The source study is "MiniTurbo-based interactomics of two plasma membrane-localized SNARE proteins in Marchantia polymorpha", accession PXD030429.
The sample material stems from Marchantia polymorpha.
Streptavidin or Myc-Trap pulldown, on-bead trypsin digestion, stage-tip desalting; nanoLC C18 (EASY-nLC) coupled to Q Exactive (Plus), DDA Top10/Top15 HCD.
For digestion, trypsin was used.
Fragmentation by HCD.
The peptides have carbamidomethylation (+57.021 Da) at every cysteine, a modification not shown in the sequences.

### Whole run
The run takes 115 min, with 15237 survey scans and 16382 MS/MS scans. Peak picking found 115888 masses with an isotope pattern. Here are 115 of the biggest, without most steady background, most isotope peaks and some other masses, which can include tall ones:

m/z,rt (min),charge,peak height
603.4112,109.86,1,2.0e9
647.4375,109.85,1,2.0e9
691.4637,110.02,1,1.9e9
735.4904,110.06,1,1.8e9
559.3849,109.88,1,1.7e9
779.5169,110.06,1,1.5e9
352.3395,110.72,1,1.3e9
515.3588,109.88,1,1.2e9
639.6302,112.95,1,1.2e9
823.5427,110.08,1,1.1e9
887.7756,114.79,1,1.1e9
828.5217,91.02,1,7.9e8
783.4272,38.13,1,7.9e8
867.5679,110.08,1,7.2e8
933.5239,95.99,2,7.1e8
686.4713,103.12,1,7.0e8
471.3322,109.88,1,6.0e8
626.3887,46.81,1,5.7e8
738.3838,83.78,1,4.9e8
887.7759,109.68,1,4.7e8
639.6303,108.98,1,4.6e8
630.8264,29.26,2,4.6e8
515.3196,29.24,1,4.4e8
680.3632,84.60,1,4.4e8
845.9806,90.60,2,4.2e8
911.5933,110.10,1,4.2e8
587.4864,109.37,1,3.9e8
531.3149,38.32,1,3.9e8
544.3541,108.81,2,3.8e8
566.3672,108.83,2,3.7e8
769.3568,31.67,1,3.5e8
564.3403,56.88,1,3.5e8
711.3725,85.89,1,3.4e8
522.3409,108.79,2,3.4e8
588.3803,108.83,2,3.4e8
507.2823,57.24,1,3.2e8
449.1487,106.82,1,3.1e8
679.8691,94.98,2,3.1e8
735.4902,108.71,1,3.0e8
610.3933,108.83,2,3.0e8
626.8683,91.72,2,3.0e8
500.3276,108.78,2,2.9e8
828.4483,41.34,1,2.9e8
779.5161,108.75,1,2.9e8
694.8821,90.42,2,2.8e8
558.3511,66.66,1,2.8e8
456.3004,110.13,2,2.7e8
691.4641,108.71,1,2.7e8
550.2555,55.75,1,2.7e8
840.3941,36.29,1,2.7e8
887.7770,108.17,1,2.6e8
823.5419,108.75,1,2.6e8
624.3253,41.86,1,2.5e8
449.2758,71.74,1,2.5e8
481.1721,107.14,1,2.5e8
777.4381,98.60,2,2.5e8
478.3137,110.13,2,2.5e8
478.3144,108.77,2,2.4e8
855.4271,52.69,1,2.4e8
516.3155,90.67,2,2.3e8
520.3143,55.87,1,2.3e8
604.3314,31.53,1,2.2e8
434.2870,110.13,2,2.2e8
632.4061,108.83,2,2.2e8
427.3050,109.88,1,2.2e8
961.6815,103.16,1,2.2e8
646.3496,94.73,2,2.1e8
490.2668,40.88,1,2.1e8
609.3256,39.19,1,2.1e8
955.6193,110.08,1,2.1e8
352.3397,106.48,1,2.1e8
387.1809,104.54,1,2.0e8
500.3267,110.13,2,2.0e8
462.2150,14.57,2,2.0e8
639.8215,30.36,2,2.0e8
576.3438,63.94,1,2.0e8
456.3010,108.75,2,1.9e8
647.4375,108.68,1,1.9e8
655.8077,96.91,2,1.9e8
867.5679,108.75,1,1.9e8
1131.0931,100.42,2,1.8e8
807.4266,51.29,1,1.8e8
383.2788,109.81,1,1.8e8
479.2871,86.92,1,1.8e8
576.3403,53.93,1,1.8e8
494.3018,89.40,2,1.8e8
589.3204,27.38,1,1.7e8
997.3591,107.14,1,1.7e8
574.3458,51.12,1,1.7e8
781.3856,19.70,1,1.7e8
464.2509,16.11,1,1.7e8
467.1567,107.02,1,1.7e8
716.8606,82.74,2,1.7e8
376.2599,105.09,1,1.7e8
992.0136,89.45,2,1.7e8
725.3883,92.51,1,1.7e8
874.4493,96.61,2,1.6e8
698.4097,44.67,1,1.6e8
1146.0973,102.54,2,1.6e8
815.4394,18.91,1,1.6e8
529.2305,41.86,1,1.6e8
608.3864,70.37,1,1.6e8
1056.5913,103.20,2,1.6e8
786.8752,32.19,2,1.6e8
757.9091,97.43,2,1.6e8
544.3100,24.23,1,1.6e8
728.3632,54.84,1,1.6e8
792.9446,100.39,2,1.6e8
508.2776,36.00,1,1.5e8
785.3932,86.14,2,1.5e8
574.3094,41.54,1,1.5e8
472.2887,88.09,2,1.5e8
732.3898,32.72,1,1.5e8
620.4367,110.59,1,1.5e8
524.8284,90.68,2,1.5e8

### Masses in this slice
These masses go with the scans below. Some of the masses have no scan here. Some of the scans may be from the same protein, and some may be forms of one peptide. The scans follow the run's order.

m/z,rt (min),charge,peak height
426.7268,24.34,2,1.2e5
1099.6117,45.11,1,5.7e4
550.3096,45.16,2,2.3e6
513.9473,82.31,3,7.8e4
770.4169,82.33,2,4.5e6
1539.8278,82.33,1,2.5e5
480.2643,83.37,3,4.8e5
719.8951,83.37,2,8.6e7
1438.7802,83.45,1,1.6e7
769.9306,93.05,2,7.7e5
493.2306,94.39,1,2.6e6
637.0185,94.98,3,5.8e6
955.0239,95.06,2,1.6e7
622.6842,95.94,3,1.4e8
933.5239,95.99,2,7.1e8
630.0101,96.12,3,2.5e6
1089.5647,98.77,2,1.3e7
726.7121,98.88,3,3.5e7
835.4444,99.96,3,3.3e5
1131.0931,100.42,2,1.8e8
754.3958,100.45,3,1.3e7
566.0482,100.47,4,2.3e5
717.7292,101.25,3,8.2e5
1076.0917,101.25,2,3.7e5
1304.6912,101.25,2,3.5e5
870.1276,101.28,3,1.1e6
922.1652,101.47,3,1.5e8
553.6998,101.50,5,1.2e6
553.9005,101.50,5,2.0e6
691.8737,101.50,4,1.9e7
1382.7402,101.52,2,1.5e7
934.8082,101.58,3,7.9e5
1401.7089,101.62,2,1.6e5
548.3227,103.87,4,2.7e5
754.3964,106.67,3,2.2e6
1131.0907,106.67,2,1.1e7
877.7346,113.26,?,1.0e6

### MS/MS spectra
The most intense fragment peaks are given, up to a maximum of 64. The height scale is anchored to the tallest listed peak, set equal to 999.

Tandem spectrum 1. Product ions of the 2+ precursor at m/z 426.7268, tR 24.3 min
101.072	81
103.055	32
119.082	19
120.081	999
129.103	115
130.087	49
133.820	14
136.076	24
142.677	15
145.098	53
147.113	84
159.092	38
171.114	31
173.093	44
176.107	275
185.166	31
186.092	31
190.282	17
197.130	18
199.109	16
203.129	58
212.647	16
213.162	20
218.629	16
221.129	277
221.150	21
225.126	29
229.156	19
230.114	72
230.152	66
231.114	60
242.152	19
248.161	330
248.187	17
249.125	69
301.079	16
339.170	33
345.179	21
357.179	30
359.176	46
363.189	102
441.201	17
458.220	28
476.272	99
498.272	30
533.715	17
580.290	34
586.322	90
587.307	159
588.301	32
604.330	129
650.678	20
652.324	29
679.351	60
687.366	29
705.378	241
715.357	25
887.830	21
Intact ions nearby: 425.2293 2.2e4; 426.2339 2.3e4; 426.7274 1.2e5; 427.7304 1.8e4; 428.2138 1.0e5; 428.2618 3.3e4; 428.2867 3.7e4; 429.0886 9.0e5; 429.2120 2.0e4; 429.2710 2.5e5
Fragment ions: {"immonium Q": 101.072, "immonium F": 120.081, "y1-H2O": 129.103, "y1-NH3": 130.087, "y1": 147.113, "a2": 221.129, "TQ internal": 230.114, "y2-H2O": 230.152, "b2-H2O": 231.114, "QL internal": 242.152, "y2": 248.161, "b2": 249.125, "y3-H2O": 345.179, "QLD internal": 357.179, "b3-H2O": 359.176, "y3": 363.189, "y4": 476.272, "y5-H2O": 586.322, "y5-NH3": 587.307, "y5": 604.330, "y6-H2O": 687.366, "y6": 705.378}
Peptide call: FTQLDTK
Reliability: very strong, 99%

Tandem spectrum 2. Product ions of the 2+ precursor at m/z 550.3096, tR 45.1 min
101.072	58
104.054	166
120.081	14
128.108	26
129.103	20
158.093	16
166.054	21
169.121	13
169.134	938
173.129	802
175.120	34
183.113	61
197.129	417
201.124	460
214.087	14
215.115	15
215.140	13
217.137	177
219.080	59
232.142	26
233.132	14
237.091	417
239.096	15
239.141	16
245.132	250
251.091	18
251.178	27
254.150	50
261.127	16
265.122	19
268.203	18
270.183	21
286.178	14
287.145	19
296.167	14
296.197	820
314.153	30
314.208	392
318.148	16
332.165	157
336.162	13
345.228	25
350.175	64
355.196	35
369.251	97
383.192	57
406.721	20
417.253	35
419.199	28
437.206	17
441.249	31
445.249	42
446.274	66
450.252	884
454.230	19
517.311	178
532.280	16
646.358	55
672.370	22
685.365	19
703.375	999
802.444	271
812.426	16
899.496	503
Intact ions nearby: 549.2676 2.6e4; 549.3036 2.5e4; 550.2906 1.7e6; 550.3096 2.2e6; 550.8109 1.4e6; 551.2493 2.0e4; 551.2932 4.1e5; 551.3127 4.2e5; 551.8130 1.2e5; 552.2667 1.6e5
Fragment ions: {"y1-NH3": 158.093, "VP-CO internal": 169.134, "a2": 173.129, "y1": 175.120, "b2-H2O": 183.113, "VP internal": 197.129, "b2": 201.124, "y2-NH3": 215.115, "TL internal": 215.140, "y2": 232.142, "PVG internal": 254.150, "a3": 270.183, "ATL internal": 286.178, "VPV internal": 296.197, "y3": 345.228, "PVGE internal": 383.192, "y9-H2O^2": 441.249, "y4": 446.274, "y9^2": 450.252, "PVGEA internal": 454.230, "y5": 517.311, "y6": 646.358, "y7-H2O": 685.365, "y7": 703.375, "y8": 802.444, "y9": 899.496}
Peptide call: TVPVGEATLGR
Reliability: very strong, 99%

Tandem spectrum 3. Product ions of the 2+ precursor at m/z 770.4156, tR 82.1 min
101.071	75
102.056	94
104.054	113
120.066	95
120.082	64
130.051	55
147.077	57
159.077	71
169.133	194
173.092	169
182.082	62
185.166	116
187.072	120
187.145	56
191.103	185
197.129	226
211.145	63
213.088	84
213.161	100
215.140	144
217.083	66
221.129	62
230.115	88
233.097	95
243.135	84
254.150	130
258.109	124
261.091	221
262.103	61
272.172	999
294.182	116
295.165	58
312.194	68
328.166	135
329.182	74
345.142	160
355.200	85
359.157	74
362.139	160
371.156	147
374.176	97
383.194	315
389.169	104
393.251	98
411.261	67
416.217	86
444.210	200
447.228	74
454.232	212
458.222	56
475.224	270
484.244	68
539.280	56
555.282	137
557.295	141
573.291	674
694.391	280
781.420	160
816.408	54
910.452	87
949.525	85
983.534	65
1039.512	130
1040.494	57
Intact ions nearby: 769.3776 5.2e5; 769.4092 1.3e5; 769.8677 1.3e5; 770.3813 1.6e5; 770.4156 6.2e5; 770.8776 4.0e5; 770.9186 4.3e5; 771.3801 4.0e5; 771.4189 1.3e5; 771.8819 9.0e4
Fragment ions: {"y1-H2O": 102.056, "y1": 120.066, "y2-H2O": 173.092, "a2": 185.166, "y2": 191.103, "b2": 213.161, "TGA internal": 230.115, "PVG internal": 254.150, "GEA internal": 258.109, "PLT-H2O internal": 294.182, "PLT internal": 312.194, "DTGA internal": 345.142, "y4-H2O": 359.157, "PVGE internal": 383.194, "PLTV internal": 411.261, "PVGEA internal": 454.232, "y5-H2O": 458.222, "b6-H2O": 539.280, "y6-H2O": 555.282, "b6": 557.295, "y6": 573.291}
Peptide call: VIDTGAPLTVPVGEAT
Reliability: strong, 90%

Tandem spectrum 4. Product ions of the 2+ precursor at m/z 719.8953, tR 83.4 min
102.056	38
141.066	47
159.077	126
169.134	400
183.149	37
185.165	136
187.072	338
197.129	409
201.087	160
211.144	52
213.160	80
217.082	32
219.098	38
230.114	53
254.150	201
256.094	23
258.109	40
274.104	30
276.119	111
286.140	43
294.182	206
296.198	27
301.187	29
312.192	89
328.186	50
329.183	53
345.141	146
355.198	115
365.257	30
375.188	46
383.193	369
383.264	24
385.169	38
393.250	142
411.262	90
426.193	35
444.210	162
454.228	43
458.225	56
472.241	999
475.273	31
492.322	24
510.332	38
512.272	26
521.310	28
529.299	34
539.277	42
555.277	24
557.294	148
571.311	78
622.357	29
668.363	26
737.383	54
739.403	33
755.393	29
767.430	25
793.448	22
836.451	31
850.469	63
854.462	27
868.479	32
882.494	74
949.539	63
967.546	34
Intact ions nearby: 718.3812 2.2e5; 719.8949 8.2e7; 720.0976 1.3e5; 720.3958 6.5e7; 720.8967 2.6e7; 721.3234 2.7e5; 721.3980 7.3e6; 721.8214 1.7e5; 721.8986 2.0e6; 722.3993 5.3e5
Compared with scan 3, this peptide measures about 101.04 Da lighter. Recurring here: that scan's b2 and b6. Moved by the same mass: scan 3's y6 to 472.241 (y5 here).
Fragment ions: {"immonium E": 102.056, "a2": 185.165, "y2-H2O": 201.087, "b2": 213.160, "y2": 219.098, "TGA internal": 230.114, "PVG internal": 254.150, "DTG-H2O internal": 256.094, "y3-H2O": 258.109, "DTG internal": 274.104, "y3": 276.119, "VGE internal": 286.140, "PLT-H2O internal": 294.182, "VPV internal": 296.198, "PLT internal": 312.192, "b3": 328.186, "DTGA internal": 345.141, "y4": 375.188, "PVGE internal": 383.193, "PLTV internal": 411.262, "y5-H2O": 454.228, "y5": 472.241, "a6": 529.299, "b6": 557.294, "y6": 571.311, "b8": 767.430, "b9-H2O": 850.469, "b9": 868.479, "y9": 882.494, "b10-H2O": 949.539, "b10": 967.546}
Peptide call: VIDTGAPLTVPVGEA
Reliability: very strong, 99%

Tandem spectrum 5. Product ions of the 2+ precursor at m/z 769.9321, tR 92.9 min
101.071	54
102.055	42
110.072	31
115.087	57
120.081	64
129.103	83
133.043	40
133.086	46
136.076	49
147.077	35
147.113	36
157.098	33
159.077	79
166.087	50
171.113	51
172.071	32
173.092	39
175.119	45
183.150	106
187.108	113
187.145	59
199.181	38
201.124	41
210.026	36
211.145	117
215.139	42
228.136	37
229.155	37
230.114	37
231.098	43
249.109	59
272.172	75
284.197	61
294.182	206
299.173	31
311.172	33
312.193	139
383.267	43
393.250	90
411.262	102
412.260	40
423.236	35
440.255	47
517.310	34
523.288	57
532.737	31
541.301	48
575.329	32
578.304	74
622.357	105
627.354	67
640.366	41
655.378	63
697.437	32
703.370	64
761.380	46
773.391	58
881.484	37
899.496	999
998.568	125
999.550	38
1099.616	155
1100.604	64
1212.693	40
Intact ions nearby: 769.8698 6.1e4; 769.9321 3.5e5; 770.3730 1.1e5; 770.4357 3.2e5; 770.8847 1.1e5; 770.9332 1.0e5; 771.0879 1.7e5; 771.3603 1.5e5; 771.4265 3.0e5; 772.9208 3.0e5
Against scan 2, this peptide measures about 439.24 Da heavier. Shared peaks include scan 2's y1, y5, y7 and y9. Moved by the same mass: that scan's b2 to 640.366 (b7 here).
Fragment ions: {"immonium E": 102.055, "VG-CO internal": 129.103, "VG internal": 157.098, "b2": 159.077, "LG internal": 171.113, "AT internal": 173.092, "y1": 175.119, "PL-CO internal": 183.150, "LT-CO internal": 187.145, "TV internal": 201.124, "PL internal": 211.145, "LT internal": 215.139, "b3": 230.114, "PLT-H2O internal": 294.182, "PLT internal": 312.193, "PLTV internal": 411.262, "b5": 440.255, "y5": 517.310, "b6-H2O": 523.288, "b6": 541.301, "b7-H2O": 622.357, "b7": 640.366, "y13^2": 655.378, "y7": 703.370, "y9-H2O": 881.484, "y9": 899.496, "y10": 998.568, "y11": 1099.616, "y12": 1212.693}
Peptide call: TGAPLTVPVGEATLGR
Reliability: very strong, 99%

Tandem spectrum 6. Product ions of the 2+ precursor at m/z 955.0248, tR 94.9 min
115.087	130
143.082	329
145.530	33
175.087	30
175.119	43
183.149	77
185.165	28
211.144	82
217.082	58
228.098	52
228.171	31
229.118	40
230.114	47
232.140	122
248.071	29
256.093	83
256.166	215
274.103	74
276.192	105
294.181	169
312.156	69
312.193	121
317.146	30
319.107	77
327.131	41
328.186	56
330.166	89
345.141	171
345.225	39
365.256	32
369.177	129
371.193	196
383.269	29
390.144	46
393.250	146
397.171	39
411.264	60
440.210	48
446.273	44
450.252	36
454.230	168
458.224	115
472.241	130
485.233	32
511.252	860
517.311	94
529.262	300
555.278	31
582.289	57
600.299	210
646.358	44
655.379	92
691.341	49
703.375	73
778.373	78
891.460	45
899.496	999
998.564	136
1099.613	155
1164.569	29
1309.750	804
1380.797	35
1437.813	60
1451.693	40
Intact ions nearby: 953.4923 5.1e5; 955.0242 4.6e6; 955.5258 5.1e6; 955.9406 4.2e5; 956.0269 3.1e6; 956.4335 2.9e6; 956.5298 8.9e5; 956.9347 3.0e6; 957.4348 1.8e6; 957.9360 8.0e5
Relative to scan 5, this peptide measures about 370.19 Da heavier. Shared peaks include that scan's y1, y5, y7, y9, y10, y11 and y13^2. Shifted by that mass: that scan's b2 to 529.262 (b5 here), b3 to 600.299 (b6 here).
Fragment ions: {"a1": 115.087, "b1": 143.082, "y1": 175.119, "PL-CO internal": 183.149, "PL internal": 211.144, "DT internal": 217.082, "a2": 228.171, "ID internal": 229.118, "TGA internal": 230.114, "y2": 232.140, "DTG-H2O internal": 256.093, "b2": 256.166, "DTG internal": 274.103, "PLT-H2O internal": 294.181, "IDT-H2O internal": 312.156, "PLT internal": 312.193, "IDT internal": 330.166, "DTGA internal": 345.141, "y3": 345.225, "b3": 371.193, "PLTV internal": 411.264, "y4": 446.273, "y9^2": 450.252, "b4-H2O": 454.230, "b4": 472.241, "b5-H2O": 511.252, "y5": 517.311, "b5": 529.262, "PVGEAT internal": 555.278, "b6-H2O": 582.289, "b6": 600.299, "y6": 646.358, "y13^2": 655.379, "y7": 703.375, "y9": 899.496, "y10": 998.564, "y11": 1099.613, "y13": 1309.750, "y14": 1380.797, "y15": 1437.813}
Peptide call: [Carbamyl]-VIDTGAPLTVPVGEATLGR
Reliability: strong, 90%

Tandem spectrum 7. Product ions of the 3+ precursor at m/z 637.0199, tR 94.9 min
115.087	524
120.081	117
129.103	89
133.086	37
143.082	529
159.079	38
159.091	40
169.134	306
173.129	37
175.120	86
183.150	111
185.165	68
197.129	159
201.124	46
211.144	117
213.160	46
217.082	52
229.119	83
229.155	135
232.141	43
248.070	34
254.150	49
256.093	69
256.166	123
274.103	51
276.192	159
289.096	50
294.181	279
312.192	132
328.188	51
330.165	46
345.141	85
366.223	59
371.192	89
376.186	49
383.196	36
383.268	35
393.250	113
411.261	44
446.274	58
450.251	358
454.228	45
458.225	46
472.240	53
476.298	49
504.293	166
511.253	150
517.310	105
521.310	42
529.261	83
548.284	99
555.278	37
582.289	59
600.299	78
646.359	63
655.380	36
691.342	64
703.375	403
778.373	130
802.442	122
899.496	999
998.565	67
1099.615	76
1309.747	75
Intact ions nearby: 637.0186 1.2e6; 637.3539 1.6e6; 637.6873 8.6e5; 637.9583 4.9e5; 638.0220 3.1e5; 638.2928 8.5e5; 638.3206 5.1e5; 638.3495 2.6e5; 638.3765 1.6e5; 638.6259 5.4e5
Same neutral mass as scan 6, at another charge and at about the same time. Shared peaks include that scan's y6, y7, y9, y9^2, y10, y11, y13 and y13^2.
Fragment ions: {"a1": 115.087, "b1": 143.082, "TG internal": 159.079, "VP-CO internal": 169.134, "TV-CO internal": 173.129, "y1": 175.120, "PL-CO internal": 183.150, "VP internal": 197.129, "TV internal": 201.124, "PL internal": 211.144, "DT internal": 217.082, "ID internal": 229.119, "y2": 232.141, "PVG internal": 254.150, "DTG-H2O internal": 256.093, "b2": 256.166, "DTG internal": 274.103, "PLT-H2O internal": 294.181, "PLT internal": 312.192, "IDT internal": 330.165, "DTGA internal": 345.141, "b3": 371.192, "PVGE internal": 383.196, "PLTV internal": 411.261, "y4": 446.274, "y9^2": 450.251, "b4-H2O": 454.228, "b4": 472.240, "b5-H2O": 511.253, "y5": 517.310, "b5": 529.261, "PVGEAT internal": 555.278, "b6-H2O": 582.289, "b6": 600.299, "y6": 646.359, "y13^2": 655.380, "y7": 703.375, "y8": 802.442, "y9": 899.496, "y10": 998.565, "y11": 1099.615, "y13": 1309.747}
Peptide call: [Carbamyl]-VIDTGAPLTVPVGEATLGR
Reliability: strong, 85%
Could also be: another sequence or form (very weak, 15%)

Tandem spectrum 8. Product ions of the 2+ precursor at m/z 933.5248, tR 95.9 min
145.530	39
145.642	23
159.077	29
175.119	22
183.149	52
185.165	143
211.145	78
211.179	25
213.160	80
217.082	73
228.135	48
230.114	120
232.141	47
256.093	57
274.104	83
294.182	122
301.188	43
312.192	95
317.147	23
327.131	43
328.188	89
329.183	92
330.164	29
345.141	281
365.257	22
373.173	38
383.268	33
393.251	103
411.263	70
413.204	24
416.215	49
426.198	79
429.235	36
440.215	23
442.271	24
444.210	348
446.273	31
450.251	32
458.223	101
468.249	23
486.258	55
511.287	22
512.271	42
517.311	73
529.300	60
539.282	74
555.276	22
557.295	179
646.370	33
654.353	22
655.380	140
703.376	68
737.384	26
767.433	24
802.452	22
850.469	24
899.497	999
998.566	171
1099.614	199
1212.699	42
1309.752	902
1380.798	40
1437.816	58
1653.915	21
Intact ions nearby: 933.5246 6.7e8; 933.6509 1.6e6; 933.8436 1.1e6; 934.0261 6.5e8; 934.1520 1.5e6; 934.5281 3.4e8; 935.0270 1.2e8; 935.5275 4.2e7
Against scan 6, the neutral mass is about 43.00 Da lighter. Recurring here: scan 6's y9, y9^2, y10, y11, y13, y13^2, y14 and y15. Moved by the same mass: scan 6's b2 to 213.160, b3 to 328.188, b4 to 429.235, b5 to 486.258, b6 to 557.295.
Fragment ions: {"TG internal": 159.077, "y1": 175.119, "PL-CO internal": 183.149, "a2": 185.165, "PL internal": 211.145, "b2": 213.160, "DT internal": 217.082, "TGA internal": 230.114, "y2": 232.141, "DTG-H2O internal": 256.093, "DTG internal": 274.104, "PLT-H2O internal": 294.182, "PLT internal": 312.192, "b3": 328.188, "DTGA internal": 345.141, "PLTV internal": 411.263, "b4": 429.235, "y4": 446.273, "y9^2": 450.251, "b5-H2O": 468.249, "b5": 486.258, "y5": 517.311, "a6": 529.300, "b6-H2O": 539.282, "PVGEAT internal": 555.276, "b6": 557.295, "y13-H2O^2": 646.370, "b7": 654.353, "y13^2": 655.380, "y7": 703.376, "b8": 767.433, "y8": 802.452, "b9-H2O": 850.469, "y9": 899.497, "y10": 998.566, "y11": 1099.614, "y12": 1212.699, "y13": 1309.752, "y14": 1380.798, "y15": 1437.816}
Peptide call: VIDTGAPLTVPVGEATLGR
Reliability: very strong, 99%

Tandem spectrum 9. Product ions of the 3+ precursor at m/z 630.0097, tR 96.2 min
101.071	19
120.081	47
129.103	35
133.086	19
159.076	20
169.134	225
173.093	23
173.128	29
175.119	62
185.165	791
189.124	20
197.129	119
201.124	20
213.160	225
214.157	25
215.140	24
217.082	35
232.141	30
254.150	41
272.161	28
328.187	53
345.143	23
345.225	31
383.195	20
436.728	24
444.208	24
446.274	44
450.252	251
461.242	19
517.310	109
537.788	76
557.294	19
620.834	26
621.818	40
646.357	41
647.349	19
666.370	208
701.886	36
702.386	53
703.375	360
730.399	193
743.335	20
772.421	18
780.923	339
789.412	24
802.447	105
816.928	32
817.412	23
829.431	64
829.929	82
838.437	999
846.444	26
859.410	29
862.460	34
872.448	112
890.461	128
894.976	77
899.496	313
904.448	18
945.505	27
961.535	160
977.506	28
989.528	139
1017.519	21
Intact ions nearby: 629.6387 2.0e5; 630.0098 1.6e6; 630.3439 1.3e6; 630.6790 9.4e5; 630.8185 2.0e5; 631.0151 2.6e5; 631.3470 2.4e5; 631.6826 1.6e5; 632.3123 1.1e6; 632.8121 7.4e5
Fragment ions: no ion series assigned
Peptide call: no peptide assigned

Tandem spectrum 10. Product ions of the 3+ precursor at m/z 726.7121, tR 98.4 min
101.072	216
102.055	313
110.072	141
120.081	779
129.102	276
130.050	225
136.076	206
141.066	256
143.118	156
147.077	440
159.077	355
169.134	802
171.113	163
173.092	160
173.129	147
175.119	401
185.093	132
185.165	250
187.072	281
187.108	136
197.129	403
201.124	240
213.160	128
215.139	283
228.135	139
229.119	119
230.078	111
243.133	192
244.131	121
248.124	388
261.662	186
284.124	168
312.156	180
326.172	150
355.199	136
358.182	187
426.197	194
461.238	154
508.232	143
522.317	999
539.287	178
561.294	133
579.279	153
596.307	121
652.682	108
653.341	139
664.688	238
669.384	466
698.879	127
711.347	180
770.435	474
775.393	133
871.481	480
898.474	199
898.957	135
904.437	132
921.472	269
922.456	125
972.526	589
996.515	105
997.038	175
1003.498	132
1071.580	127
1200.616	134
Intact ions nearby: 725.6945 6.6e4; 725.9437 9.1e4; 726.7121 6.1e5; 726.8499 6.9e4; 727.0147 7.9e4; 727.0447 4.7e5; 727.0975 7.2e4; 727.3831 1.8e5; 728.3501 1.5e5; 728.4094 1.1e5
Fragment ions: {"immonium E": 102.055, "immonium H": 110.072, "immonium F": 120.081, "a2": 159.077, "y1": 175.119, "b2": 187.072, "y4^2": 261.662, "b3": 284.124, "PVD internal": 312.156, "EPV internal": 326.172, "PVDN internal": 426.197, "y4": 522.317, "PVDNL internal": 539.287, "PVDNLG internal": 596.307, "y18^3": 664.688, "y5": 669.384, "y12^2": 698.879, "y6": 770.435, "y7": 871.481, "y16^2": 898.474, "y8": 972.526, "y9": 1071.580}
Peptide call: GEPVDNLGPVEVTTTFPIHR
Reliability: very strong, 99%

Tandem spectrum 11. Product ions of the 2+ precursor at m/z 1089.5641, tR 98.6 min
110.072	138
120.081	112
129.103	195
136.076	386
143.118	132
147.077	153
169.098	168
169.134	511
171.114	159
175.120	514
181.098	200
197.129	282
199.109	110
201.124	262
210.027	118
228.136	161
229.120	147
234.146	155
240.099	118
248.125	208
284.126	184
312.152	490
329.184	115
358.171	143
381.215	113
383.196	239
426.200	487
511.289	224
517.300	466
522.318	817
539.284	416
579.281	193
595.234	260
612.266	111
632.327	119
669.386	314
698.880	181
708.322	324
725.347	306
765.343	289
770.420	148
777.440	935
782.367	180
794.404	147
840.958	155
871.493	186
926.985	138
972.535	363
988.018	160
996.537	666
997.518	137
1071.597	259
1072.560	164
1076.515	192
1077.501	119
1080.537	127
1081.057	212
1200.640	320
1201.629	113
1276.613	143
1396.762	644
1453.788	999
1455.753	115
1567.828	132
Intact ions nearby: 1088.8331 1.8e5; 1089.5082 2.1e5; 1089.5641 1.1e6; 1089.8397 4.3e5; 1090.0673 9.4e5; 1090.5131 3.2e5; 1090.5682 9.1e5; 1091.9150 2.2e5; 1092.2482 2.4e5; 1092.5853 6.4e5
The same neutral mass as scan 10, at another charge and at about the same time. The peaks in common include scan 10's b3, y1, y4, y5, y7, y8, y9 and y12^2.
Fragment ions: {"immonium H": 110.072, "immonium F": 120.081, "LG-CO internal": 143.118, "PV-CO internal": 169.134, "LG internal": 171.114, "y1": 175.120, "PV internal": 197.129, "VT internal": 201.124, "NL internal": 228.136, "VE internal": 229.120, "b3": 284.126, "b4": 383.196, "PVDN internal": 426.200, "y4": 522.318, "PVDNL internal": 539.284, "b6-NH3": 595.234, "b6": 612.266, "y5": 669.386, "y12^2": 698.880, "b7-NH3": 708.322, "b7": 725.347, "b8-NH3": 765.343, "b8": 782.367, "y15^2": 840.958, "y7": 871.493, "y8": 972.535, "y18-NH3^2": 988.018, "y18^2": 996.537, "y9": 1071.597, "p-NH3^2": 1081.057, "y10": 1200.640, "y12": 1396.762, "y13": 1453.788}
Peptide call: GEPVDNLGPVEVTTTFPIHR
Reliability: very strong, 99%

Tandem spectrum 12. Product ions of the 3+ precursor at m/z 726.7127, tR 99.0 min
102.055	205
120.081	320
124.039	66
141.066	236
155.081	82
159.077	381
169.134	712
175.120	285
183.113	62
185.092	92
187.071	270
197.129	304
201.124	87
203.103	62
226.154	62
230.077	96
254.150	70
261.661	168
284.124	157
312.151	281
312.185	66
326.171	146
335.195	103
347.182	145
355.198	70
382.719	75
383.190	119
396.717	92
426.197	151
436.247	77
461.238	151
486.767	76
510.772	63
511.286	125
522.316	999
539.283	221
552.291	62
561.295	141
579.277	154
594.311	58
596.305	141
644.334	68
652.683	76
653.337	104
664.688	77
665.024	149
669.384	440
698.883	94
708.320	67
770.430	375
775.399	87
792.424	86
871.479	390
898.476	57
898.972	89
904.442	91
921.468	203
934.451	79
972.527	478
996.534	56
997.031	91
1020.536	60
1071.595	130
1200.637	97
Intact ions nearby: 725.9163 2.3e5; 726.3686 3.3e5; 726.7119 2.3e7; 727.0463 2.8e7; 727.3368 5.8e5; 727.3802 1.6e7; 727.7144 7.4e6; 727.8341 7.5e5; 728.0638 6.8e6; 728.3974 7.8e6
Same precursor as scan 10. The peaks in common include scan 10's y5, y6, y7, y8, y9, y12^2, y16^2 and y18^3.
Fragment ions: {"immonium E": 102.055, "immonium F": 120.081, "GP internal": 155.081, "a2": 159.077, "PV-CO internal": 169.134, "y1": 175.120, "VT-H2O internal": 183.113, "TT-H2O internal": 185.092, "b2": 187.071, "PV internal": 197.129, "VT internal": 201.124, "TT internal": 203.103, "DN internal": 230.077, "GPV internal": 254.150, "y4^2": 261.661, "b3": 284.124, "EPV internal": 326.171, "y5^2": 335.195, "a4": 355.198, "b4": 383.190, "PVDN internal": 426.197, "y7^2": 436.247, "y8^2": 486.767, "y4": 522.316, "PVDNL internal": 539.283, "PVDNLG internal": 596.305, "y18^3": 664.688, "y18^3 13C": 665.024, "y5": 669.384, "y12^2": 698.883, "b7-NH3": 708.320, "y6": 770.430, "y7": 871.479, "y16^2": 898.476, "y16^2 13C": 898.972, "y8": 972.527, "y18^2": 996.534, "y18^2 13C": 997.031, "y9": 1071.595, "y10": 1200.637}
Peptide call: GEPVDNLGPVEVTTTFPIHR
Reliability: very strong, 99%

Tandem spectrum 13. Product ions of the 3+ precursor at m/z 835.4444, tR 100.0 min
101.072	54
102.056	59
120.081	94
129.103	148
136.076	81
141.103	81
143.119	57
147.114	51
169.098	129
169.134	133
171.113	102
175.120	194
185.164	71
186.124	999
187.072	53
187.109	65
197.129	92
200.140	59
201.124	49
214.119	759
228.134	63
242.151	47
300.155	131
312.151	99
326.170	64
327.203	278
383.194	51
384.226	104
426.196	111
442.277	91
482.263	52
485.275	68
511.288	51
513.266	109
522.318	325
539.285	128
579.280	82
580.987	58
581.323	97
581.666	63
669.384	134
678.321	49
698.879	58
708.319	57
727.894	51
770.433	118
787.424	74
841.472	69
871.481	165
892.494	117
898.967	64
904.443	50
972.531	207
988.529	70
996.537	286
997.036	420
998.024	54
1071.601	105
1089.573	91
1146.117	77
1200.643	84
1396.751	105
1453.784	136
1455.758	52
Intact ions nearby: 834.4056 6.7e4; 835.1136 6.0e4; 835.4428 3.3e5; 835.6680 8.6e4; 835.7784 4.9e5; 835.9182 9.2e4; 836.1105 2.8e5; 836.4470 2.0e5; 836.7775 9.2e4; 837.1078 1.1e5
Compared with scan 12, this peptide measures about 326.20 Da heavier. Recurring here: that scan's y5, y6, y7, y8, y9, y10, y12^2 and y18^2. Shifted by that mass: that scan's b2 to 513.266 (b5 here).
Fragment ions: {"immonium E": 102.056, "immonium F": 120.081, "LG-CO internal": 143.119, "PV-CO internal": 169.134, "LG internal": 171.113, "y1": 175.120, "a2": 186.124, "GE internal": 187.072, "PV internal": 197.129, "NL-CO internal": 200.140, "VT internal": 201.124, "b2": 214.119, "NL internal": 228.134, "LGE internal": 300.155, "EPV internal": 326.170, "b3": 327.203, "GEPV internal": 383.194, "b4": 384.226, "a5": 485.275, "b5": 513.266, "y4": 522.318, "PVDNL internal": 539.285, "y5": 669.384, "y12^2": 698.879, "y6": 770.433, "y7": 871.481, "y8": 972.531, "y18^2": 996.537, "y18^2 13C": 997.036, "y9": 1071.601, "y20^2": 1089.573, "y21^2": 1146.117, "y10": 1200.643, "y12": 1396.751, "y13": 1453.784}
Peptide call: NVLGEPVDNLGPVEVTTTFPIHR
Reliability: very strong, 99%

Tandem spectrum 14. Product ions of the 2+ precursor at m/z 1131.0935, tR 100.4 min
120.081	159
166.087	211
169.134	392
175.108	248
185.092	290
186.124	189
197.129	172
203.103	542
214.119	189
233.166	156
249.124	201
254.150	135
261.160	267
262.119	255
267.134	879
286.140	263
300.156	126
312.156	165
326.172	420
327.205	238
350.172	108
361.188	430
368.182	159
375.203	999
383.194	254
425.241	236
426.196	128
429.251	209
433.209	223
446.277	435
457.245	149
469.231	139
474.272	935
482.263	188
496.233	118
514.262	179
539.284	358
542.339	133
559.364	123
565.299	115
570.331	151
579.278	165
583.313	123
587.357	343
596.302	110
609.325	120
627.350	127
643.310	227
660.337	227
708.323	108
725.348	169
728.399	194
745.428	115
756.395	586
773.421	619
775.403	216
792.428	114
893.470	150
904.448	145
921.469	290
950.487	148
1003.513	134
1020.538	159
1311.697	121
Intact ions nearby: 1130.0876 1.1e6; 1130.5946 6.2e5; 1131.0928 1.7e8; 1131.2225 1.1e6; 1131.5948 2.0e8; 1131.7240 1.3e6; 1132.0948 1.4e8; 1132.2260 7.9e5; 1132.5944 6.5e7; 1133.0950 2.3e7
Fragment ions: {"immonium F": 120.081, "y1": 166.087, "PV-CO internal": 169.134, "TT-CO internal": 175.108, "TT-H2O internal": 185.092, "NV-CO internal": 186.124, "PV internal": 197.129, "TT internal": 203.103, "NV internal": 214.119, "a2": 233.166, "y2-H2O": 249.124, "GPV internal": 254.150, "b2": 261.160, "FN internal": 262.119, "y2": 267.134, "LGE internal": 300.156, "PVD internal": 312.156, "EPV internal": 326.172, "NVL internal": 327.205, "y3-H2O": 350.172, "FNV internal": 361.188, "y3": 368.182, "b3": 375.203, "GEPV internal": 383.194, "PVEV internal": 425.241, "a4": 446.277, "b4-NH3": 457.245, "y4": 469.231, "b4": 474.272, "PVDNL internal": 539.284, "a5": 559.364, "b5-NH3": 570.331, "b5": 587.357, "PVDNLG internal": 596.302, "b6-NH3": 627.350, "a7": 745.428, "b7-NH3": 756.395, "b7": 773.421, "y8": 893.470, "y9": 950.487, "b12": 1311.697}
Peptide call: IFNVLGEPVDNLGPVEVTTTF
Reliability: very strong, 99%

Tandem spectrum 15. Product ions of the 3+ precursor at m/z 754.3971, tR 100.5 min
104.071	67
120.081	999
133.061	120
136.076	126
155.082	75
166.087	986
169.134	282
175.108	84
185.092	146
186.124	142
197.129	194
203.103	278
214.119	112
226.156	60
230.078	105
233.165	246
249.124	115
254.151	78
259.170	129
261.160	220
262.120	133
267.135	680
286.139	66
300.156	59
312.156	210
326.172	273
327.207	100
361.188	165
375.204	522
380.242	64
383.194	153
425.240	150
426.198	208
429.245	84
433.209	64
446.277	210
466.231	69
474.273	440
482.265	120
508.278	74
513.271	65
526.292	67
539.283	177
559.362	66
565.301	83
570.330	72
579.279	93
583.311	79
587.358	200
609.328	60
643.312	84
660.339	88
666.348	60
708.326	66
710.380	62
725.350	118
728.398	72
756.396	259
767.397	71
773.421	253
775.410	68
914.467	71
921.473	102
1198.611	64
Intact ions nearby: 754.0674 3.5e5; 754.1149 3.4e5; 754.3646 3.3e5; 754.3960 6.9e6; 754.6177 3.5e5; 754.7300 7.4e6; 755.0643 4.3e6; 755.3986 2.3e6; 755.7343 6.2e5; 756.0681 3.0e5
Same neutral mass as scan 14, at another charge and at about the same time. Shared peaks include that scan's b2, b3, b4, b5, b7, y1 and y2.
Fragment ions: {"immonium F": 120.081, "GP internal": 155.082, "y1": 166.087, "PV-CO internal": 169.134, "TT-CO internal": 175.108, "TT-H2O internal": 185.092, "NV-CO internal": 186.124, "PV internal": 197.129, "TT internal": 203.103, "NV internal": 214.119, "DN internal": 230.078, "a2": 233.165, "y2-H2O": 249.124, "GPV internal": 254.151, "b2": 261.160, "FN internal": 262.120, "y2": 267.135, "LGE internal": 300.156, "PVD internal": 312.156, "EPV internal": 326.172, "FNV internal": 361.188, "b3": 375.204, "GEPV internal": 383.194, "PVEV internal": 425.240, "PVDN internal": 426.198, "a4": 446.277, "b4": 474.273, "PVEVT internal": 526.292, "PVDNL internal": 539.283, "a5": 559.362, "b5-NH3": 570.330, "b5": 587.358, "b7-NH3": 756.396, "b7": 773.421, "b11": 1198.611}
Peptide call: IFNVLGEPVDNLGPVEVTTTF
Reliability: strong, 90%

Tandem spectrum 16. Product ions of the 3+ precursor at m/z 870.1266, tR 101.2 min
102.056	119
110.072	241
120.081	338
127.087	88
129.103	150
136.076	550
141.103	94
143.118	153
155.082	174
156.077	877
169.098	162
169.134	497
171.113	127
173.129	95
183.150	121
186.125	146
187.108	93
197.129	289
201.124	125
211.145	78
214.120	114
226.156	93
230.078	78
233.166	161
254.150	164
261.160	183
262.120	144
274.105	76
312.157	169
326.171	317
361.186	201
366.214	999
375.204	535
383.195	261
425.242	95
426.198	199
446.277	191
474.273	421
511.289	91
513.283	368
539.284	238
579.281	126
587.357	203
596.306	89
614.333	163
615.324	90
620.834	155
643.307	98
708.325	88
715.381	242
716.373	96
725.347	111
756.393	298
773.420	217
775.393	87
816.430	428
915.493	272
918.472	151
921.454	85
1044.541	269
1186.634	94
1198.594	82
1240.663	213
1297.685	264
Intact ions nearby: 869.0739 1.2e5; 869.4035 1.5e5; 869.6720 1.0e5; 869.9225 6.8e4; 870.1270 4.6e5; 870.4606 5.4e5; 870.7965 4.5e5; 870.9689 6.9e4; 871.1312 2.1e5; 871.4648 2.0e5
Compared with scan 14, this peptide measures about 347.19 Da heavier. Recurring here: that scan's b2, b3, b4, b5 and b7. Shifted by that mass: that scan's y1 to 513.283 (y4 here), y2 to 614.333 (y5 here), y3 to 715.381 (y6 here), y4 to 816.430 (y7 here), y8 to 1240.663 (y11 here).
Fragment ions: {"immonium E": 102.056, "immonium H": 110.072, "immonium F": 120.081, "GP-CO internal": 127.087, "LG-CO internal": 143.118, "GP internal": 155.082, "y1": 156.077, "PV-CO internal": 169.134, "LG internal": 171.113, "VT-CO internal": 173.129, "PI-CO internal": 183.150, "NV-CO internal": 186.125, "PV internal": 197.129, "VT internal": 201.124, "PI internal": 211.145, "NV internal": 214.120, "DN internal": 230.078, "a2": 233.166, "GPV internal": 254.150, "b2": 261.160, "FN internal": 262.120, "PVD internal": 312.157, "EPV internal": 326.171, "FNV internal": 361.186, "y3": 366.214, "b3": 375.204, "GEPV internal": 383.195, "PVEV internal": 425.242, "PVDN internal": 426.198, "a4": 446.277, "b4": 474.273, "y4": 513.283, "PVDNL internal": 539.284, "b5": 587.357, "PVDNLG internal": 596.306, "y5": 614.333, "y11^2": 620.834, "y6": 715.381, "b7-NH3": 756.393, "b7": 773.420, "y7": 816.430, "y8": 915.493, "y17^2": 918.472, "y9": 1044.541, "y11": 1240.663, "y12": 1297.685}
Peptide call: IFNVLGEPVDNLGPVEVTTTFPIH
Reliability: very strong, 99%

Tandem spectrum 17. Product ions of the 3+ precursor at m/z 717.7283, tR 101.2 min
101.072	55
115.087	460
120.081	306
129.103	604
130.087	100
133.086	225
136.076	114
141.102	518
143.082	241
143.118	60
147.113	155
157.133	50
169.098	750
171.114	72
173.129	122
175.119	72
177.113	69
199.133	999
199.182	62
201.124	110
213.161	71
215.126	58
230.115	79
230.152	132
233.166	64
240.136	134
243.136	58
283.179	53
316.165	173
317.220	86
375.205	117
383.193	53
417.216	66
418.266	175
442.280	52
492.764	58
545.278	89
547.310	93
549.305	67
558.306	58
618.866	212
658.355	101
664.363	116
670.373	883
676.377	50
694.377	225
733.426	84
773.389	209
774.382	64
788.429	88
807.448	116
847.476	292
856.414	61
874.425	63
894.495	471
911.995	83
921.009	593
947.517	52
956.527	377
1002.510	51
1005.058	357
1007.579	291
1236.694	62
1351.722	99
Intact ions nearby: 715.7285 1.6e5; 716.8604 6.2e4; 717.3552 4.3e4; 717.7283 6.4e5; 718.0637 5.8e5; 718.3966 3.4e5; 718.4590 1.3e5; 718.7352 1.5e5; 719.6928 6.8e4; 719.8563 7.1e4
Fragment ions: {"immonium Q": 101.072, "a2": 115.087, "immonium F": 120.081, "y1-H2O": 129.103, "y1-NH3": 130.087, "AP-CO internal": 141.102, "b2": 143.082, "GI-CO internal": 143.118, "y1": 147.113, "AP internal": 169.098, "GI internal": 171.114, "y4-NH3^2": 201.124, "TQ internal": 230.115, "TK internal": 230.152, "b3": 240.136, "PAF internal": 316.165, "y3": 317.220, "PAFT internal": 417.216, "y4": 418.266, "y5": 547.310, "y11^2": 618.866, "PAFTQL internal": 658.355, "y18^3": 670.373, "y12^2": 676.377, "y6": 694.377, "y14-NH3^2": 788.429, "y15^2": 847.476, "y8": 894.495, "y16-H2O^2": 911.995, "y16^2": 921.009, "y17-H2O^2": 947.517, "y17^2": 956.527, "y18^2": 1005.058, "y9": 1007.579}
Peptide call: AAPAFTQLDTKLSIFETGIK
Reliability: very strong, 99%

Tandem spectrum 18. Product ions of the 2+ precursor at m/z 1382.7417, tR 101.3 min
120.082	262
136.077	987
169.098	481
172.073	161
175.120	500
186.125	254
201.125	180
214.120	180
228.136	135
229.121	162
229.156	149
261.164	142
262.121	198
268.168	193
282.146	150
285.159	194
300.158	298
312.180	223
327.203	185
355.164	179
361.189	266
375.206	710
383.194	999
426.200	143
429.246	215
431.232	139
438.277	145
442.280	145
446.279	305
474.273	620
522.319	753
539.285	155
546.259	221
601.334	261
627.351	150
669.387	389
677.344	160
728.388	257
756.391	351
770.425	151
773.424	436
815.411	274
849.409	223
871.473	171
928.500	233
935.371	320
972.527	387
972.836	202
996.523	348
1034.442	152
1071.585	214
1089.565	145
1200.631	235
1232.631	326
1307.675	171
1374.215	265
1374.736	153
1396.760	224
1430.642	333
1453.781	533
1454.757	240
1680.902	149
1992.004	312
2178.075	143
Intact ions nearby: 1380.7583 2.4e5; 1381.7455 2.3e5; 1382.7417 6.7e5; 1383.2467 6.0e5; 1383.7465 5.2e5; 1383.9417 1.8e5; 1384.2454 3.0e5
Compared with scan 16, the neutral mass is about 156.11 Da heavier. Shared peaks include that scan's b2, b3, b4 and b7. Moved by the same mass: that scan's y1 to 312.180 (y2 here), y3 to 522.319 (y4 here), y4 to 669.387 (y5 here), y6 to 871.473 (y7 here), y7 to 972.527 (y8 here).
Fragment ions: {"immonium F": 120.082, "y1": 175.120, "NV-CO internal": 186.125, "VT internal": 201.125, "NV internal": 214.120, "NL internal": 228.136, "VE internal": 229.121, "b2": 261.164, "FN internal": 262.121, "LGP internal": 268.168, "LGE-H2O internal": 282.146, "LGE internal": 300.158, "y2": 312.180, "NVL internal": 327.203, "FNV internal": 361.189, "b3": 375.206, "GEPV internal": 383.194, "PVDN internal": 426.200, "a4": 446.279, "b4": 474.273, "y4": 522.319, "PVDNL internal": 539.285, "b6-NH3": 627.351, "y5": 669.387, "b7-NH3": 756.391, "y6": 770.425, "b7": 773.424, "y7": 871.473, "y8": 972.527, "y18^2": 996.523, "y9": 1071.585, "y20^2": 1089.565, "y10": 1200.631, "p-NH3^2": 1374.215, "y12": 1396.760, "y13": 1453.781, "y15": 1680.902}
Peptide call: IFNVLGEPVDNLGPVEVTTTFPIHR
Reliability: very strong, 99%

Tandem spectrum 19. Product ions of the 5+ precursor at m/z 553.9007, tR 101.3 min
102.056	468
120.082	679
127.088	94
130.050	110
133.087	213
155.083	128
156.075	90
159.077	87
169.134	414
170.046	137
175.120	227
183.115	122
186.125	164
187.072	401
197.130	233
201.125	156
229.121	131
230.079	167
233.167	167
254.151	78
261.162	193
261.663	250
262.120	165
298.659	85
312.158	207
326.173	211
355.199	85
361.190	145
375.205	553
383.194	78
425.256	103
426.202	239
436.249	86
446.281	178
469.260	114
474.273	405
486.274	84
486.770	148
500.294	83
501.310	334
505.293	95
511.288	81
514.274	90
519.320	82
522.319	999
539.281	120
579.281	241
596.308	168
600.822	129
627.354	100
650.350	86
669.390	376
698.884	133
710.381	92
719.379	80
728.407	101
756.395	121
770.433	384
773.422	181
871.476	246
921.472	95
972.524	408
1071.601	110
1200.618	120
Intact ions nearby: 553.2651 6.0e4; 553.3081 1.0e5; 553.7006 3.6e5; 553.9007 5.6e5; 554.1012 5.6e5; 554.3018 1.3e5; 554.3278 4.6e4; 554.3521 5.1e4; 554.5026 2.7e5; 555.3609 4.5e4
Fragment ions: {"immonium E": 102.056, "immonium F": 120.082, "GP-CO internal": 127.088, "GP internal": 155.083, "GE-CO internal": 159.077, "PV-CO internal": 169.134, "y1": 175.120, "VT-H2O internal": 183.115, "GE internal": 187.072, "PV internal": 197.130, "VT internal": 201.125, "VE internal": 229.121, "DN internal": 230.079, "a2": 233.167, "GPV internal": 254.151, "b2": 261.162, "y4^2": 261.663, "FN internal": 262.120, "PVD internal": 312.158, "EPV internal": 326.173, "FNV internal": 361.190, "b3": 375.205, "GEPV internal": 383.194, "y3": 425.256, "PVDN internal": 426.202, "y7^2": 436.249, "a4": 446.281, "b4": 474.273, "y8^2": 486.770, "y4-NH3": 505.293, "y4": 522.319, "PVDNL internal": 539.281, "PVDNLG internal": 596.308, "y10^2": 600.822, "b6-NH3": 627.354, "y11^2": 650.350, "y5": 669.390, "y12^2": 698.884, "b7-NH3": 756.395, "y6": 770.433, "b7": 773.422, "y7": 871.476, "y8": 972.524, "y9": 1071.601, "y10": 1200.618}
Peptide call: IFNVLGEPVDNLGPVEVTTTFPIHR picked at isotope +1
Reliability: very strong, 98%

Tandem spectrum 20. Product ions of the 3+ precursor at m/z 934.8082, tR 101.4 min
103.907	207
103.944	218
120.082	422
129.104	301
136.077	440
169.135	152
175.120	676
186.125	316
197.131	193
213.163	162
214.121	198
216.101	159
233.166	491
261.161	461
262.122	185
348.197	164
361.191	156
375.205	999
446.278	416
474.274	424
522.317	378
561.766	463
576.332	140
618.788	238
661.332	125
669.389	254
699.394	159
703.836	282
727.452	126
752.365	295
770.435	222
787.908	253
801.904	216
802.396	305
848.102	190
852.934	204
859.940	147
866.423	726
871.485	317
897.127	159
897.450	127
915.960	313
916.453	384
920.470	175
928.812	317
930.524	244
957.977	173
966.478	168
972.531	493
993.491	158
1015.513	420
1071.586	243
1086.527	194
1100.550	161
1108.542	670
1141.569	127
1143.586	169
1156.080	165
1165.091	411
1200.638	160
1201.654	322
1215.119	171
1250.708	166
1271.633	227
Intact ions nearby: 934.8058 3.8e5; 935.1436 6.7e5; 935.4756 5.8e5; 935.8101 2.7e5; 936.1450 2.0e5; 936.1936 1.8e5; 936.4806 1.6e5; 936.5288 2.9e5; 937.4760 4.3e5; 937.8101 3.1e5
Compared with scan 18, the neutral mass is about 37.93 Da heavier. The peaks in common include scan 18's b4, y1, y4, y5, y6, y7, y8 and y10. Moved by the same mass, divided by the ion's charge: that scan's y18^2 to 1015.513, y20^2 to 1108.542.
Fragment ions: {"immonium F": 120.082, "PV-CO internal": 169.135, "y1": 175.120, "NV-CO internal": 186.125, "PV internal": 197.131, "VL internal": 213.163, "NV internal": 214.121, "a2": 233.166, "b2": 261.161, "FN internal": 262.122, "FNV internal": 361.191, "b3": 375.205, "a4": 446.278, "b4": 474.274, "y4": 522.317, "y5": 669.389, "y6": 770.435, "y23^3": 848.102, "y7": 871.485, "p-H2O^3": 928.812, "y17-H2O^2": 957.977, "y8": 972.531, "y18^2": 1015.513, "y20^2": 1108.542, "y21-H2O^2": 1156.080, "y21^2": 1165.091, "y10": 1200.638, "y23^2": 1271.633}
Peptide call: IFNVLGEPVDNLGPVEVTTTFPIHR and a calcium ion in place of two protons (+37.947 Da), position not fixed by the fragments
Reliability: strong, 90%

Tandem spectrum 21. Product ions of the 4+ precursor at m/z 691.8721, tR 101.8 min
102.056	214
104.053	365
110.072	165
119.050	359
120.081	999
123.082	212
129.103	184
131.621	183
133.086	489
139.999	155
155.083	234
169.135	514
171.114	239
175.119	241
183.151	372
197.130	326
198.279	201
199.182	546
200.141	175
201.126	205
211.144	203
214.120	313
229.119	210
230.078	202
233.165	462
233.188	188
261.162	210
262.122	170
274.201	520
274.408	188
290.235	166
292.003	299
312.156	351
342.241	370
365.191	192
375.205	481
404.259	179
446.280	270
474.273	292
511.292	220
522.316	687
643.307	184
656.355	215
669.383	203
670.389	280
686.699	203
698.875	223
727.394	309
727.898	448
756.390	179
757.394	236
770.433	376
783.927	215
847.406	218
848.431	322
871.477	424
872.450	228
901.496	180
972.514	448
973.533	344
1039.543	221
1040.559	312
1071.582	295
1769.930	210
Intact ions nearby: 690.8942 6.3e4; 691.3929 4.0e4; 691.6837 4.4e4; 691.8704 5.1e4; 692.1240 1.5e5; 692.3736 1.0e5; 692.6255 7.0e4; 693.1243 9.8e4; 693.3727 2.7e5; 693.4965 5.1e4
The same neutral mass as scan 18, at another charge and at about the same time. Recurring here: scan 18's b4, y1, y4, y5, y6, y7, y8 and y9.
Fragment ions: {"immonium E": 102.056, "immonium H": 110.072, "immonium F": 120.081, "y1": 175.119, "a2": 233.165, "b2": 261.162, "PVD internal": 312.156, "b3": 375.205, "a4": 446.280, "b4": 474.273, "y4": 522.316, "y5": 669.383, "y12^2": 698.875, "y13^2": 727.394, "y13^2 13C": 727.898, "b7-NH3": 756.390, "y6": 770.433, "y14^2": 783.927, "y7": 871.477, "y8": 972.514, "y9": 1071.582}
Peptide call: IFNVLGEPVDNLGPVEVTTTFPIHR
Reliability: very strong, 99%

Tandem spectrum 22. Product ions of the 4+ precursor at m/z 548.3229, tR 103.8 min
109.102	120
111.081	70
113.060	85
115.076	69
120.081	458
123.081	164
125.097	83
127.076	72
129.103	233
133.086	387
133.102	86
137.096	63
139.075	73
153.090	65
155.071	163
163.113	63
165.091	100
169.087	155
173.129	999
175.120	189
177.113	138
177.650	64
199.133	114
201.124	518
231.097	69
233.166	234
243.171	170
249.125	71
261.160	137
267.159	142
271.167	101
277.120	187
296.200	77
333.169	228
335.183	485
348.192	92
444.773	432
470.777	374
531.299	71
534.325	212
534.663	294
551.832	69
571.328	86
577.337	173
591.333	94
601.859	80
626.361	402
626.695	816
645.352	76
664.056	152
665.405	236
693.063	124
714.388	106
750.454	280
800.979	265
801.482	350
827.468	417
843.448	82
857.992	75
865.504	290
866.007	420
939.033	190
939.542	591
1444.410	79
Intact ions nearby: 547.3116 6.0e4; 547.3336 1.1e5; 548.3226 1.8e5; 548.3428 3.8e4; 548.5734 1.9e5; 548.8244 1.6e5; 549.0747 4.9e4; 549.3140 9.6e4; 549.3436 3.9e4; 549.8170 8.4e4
Fragment ions: {"immonium F": 120.081, "a2": 173.129, "y1": 175.120, "b2": 201.124, "b3-H2O": 296.200, "SIF internal": 348.192, "y7^2": 444.773, "y14^3": 534.325, "y14^3 13C": 534.663, "y9^2": 551.832, "y15^3": 577.337, "y4": 591.333, "y16^3": 626.361, "y16^3 13C": 626.695, "y5-NH3": 645.352, "y17^3": 664.056, "y11^2": 665.405, "y18^3": 693.063, "y13^2": 750.454, "y14^2": 800.979, "y14^2 13C": 801.482, "b8-H2O": 843.448, "y15^2": 865.504, "y15^2 13C": 866.007, "y16^2": 939.033}
Peptide call: LSIFETGIKVVDLLAPYRR
Reliability: very strong, 99%

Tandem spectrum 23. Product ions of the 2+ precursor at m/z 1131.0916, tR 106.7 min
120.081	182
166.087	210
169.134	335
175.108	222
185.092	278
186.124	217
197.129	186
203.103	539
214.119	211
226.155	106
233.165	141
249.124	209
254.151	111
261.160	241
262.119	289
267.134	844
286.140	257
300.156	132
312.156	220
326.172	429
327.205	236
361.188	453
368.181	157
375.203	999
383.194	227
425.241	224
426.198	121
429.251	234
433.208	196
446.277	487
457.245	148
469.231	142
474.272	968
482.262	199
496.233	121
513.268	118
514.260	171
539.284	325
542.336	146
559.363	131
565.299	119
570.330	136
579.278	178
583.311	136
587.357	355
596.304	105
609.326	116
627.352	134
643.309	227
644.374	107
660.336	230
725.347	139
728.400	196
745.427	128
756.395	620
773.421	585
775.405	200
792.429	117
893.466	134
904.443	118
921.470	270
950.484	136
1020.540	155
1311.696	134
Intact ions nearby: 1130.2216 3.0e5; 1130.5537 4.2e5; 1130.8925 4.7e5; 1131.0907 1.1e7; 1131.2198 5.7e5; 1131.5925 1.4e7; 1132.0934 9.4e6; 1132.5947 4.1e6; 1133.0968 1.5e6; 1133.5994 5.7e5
The same neutral mass as scan 15, at another charge, but 6 min later. Shared peaks include that scan's b2, b3, b4, b5, b7, y1 and y2.
Fragment ions: {"immonium F": 120.081, "y1": 166.087, "PV-CO internal": 169.134, "TT-CO internal": 175.108, "TT-H2O internal": 185.092, "NV-CO internal": 186.124, "PV internal": 197.129, "TT internal": 203.103, "NV internal": 214.119, "a2": 233.165, "y2-H2O": 249.124, "GPV internal": 254.151, "b2": 261.160, "FN internal": 262.119, "y2": 267.134, "LGE internal": 300.156, "PVD internal": 312.156, "EPV internal": 326.172, "NVL internal": 327.205, "FNV internal": 361.188, "y3": 368.181, "b3": 375.203, "GEPV internal": 383.194, "PVEV internal": 425.241, "PVDN internal": 426.198, "a4": 446.277, "b4-NH3": 457.245, "y4": 469.231, "b4": 474.272, "PVDNL internal": 539.284, "a5": 559.363, "b5-NH3": 570.330, "b5": 587.357, "PVDNLG internal": 596.304, "b6-NH3": 627.352, "b6": 644.374, "a7": 745.427, "b7-NH3": 756.395, "b7": 773.421, "y8": 893.466, "y9": 950.484, "b12": 1311.696}
Peptide call: IFNVLGEPVDNLGPVEVTTTF
Reliability: very strong, 99%

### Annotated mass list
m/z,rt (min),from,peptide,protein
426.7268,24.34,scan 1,FTQLDTK,atpB
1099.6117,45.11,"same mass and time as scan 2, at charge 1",TVPVGEATLGR,atpB
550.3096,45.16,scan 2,TVPVGEATLGR,atpB
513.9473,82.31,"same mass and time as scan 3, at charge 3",VIDTGAPLTVPVGEAT,atpB
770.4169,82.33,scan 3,VIDTGAPLTVPVGEAT,atpB
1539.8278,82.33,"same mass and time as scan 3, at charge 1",VIDTGAPLTVPVGEAT,atpB
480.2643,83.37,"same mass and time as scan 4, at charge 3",VIDTGAPLTVPVGEA,atpB
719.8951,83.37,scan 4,VIDTGAPLTVPVGEA,atpB
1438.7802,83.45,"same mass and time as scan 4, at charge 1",VIDTGAPLTVPVGEA,atpB
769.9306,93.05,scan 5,TGAPLTVPVGEATLGR,atpB
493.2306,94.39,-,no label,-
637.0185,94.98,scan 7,[Carbamyl]-VIDTGAPLTVPVGEATLGR,atpB
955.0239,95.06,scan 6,[Carbamyl]-VIDTGAPLTVPVGEATLGR,atpB
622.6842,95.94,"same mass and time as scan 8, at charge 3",VIDTGAPLTVPVGEATLGR,atpB
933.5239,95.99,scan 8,VIDTGAPLTVPVGEATLGR,atpB
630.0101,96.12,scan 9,no label,-
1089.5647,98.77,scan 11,GEPVDNLGPVEVTTTFPIHR,atpB
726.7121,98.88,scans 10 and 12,GEPVDNLGPVEVTTTFPIHR,atpB
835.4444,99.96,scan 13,NVLGEPVDNLGPVEVTTTFPIHR,atpB
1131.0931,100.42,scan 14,IFNVLGEPVDNLGPVEVTTTF,atpB
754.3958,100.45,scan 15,IFNVLGEPVDNLGPVEVTTTF,atpB
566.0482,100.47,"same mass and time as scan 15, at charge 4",IFNVLGEPVDNLGPVEVTTTF,atpB
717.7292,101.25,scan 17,AAPAFTQLDTKLSIFETGIK,atpB
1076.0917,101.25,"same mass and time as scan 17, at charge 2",AAPAFTQLDTKLSIFETGIK,atpB
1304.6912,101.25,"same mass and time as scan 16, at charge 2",IFNVLGEPVDNLGPVEVTTTFPIH,atpB
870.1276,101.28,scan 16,IFNVLGEPVDNLGPVEVTTTFPIH,atpB
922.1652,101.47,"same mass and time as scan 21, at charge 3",IFNVLGEPVDNLGPVEVTTTFPIHR,atpB
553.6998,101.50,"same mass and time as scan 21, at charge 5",IFNVLGEPVDNLGPVEVTTTFPIHR,atpB
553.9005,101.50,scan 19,IFNVLGEPVDNLGPVEVTTTFPIHR picked at isotope +1,atpB
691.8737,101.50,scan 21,IFNVLGEPVDNLGPVEVTTTFPIHR,atpB
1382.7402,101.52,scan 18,IFNVLGEPVDNLGPVEVTTTFPIHR,atpB
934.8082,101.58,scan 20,"IFNVLGEPVDNLGPVEVTTTFPIHR plus a calcium ion in place of two protons (+37.947 Da), site not determined",atpB
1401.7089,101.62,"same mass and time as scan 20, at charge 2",IFNVLGEPVDNLGPVEVTTTFPIHR + a calcium ion in place of two protons (+37.947 Da) (site open),atpB
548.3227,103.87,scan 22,LSIFETGIKVVDLLAPYRR,atpB
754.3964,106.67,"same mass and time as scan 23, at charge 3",IFNVLGEPVDNLGPVEVTTTF,atpB
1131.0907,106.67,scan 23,IFNVLGEPVDNLGPVEVTTTF,atpB
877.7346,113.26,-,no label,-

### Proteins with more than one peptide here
- Scans 1, 2, 3, 4, 5, 6, 7, 8, 10, 11, 12, 13, 14, 15, 16, 17, 18, 19, 20, 21, 22 and 23: 13 peptides of ATP synthase subunit beta, chloroplastic (atpB, P06284). These scans cover residues 89-162 of its 492 residues.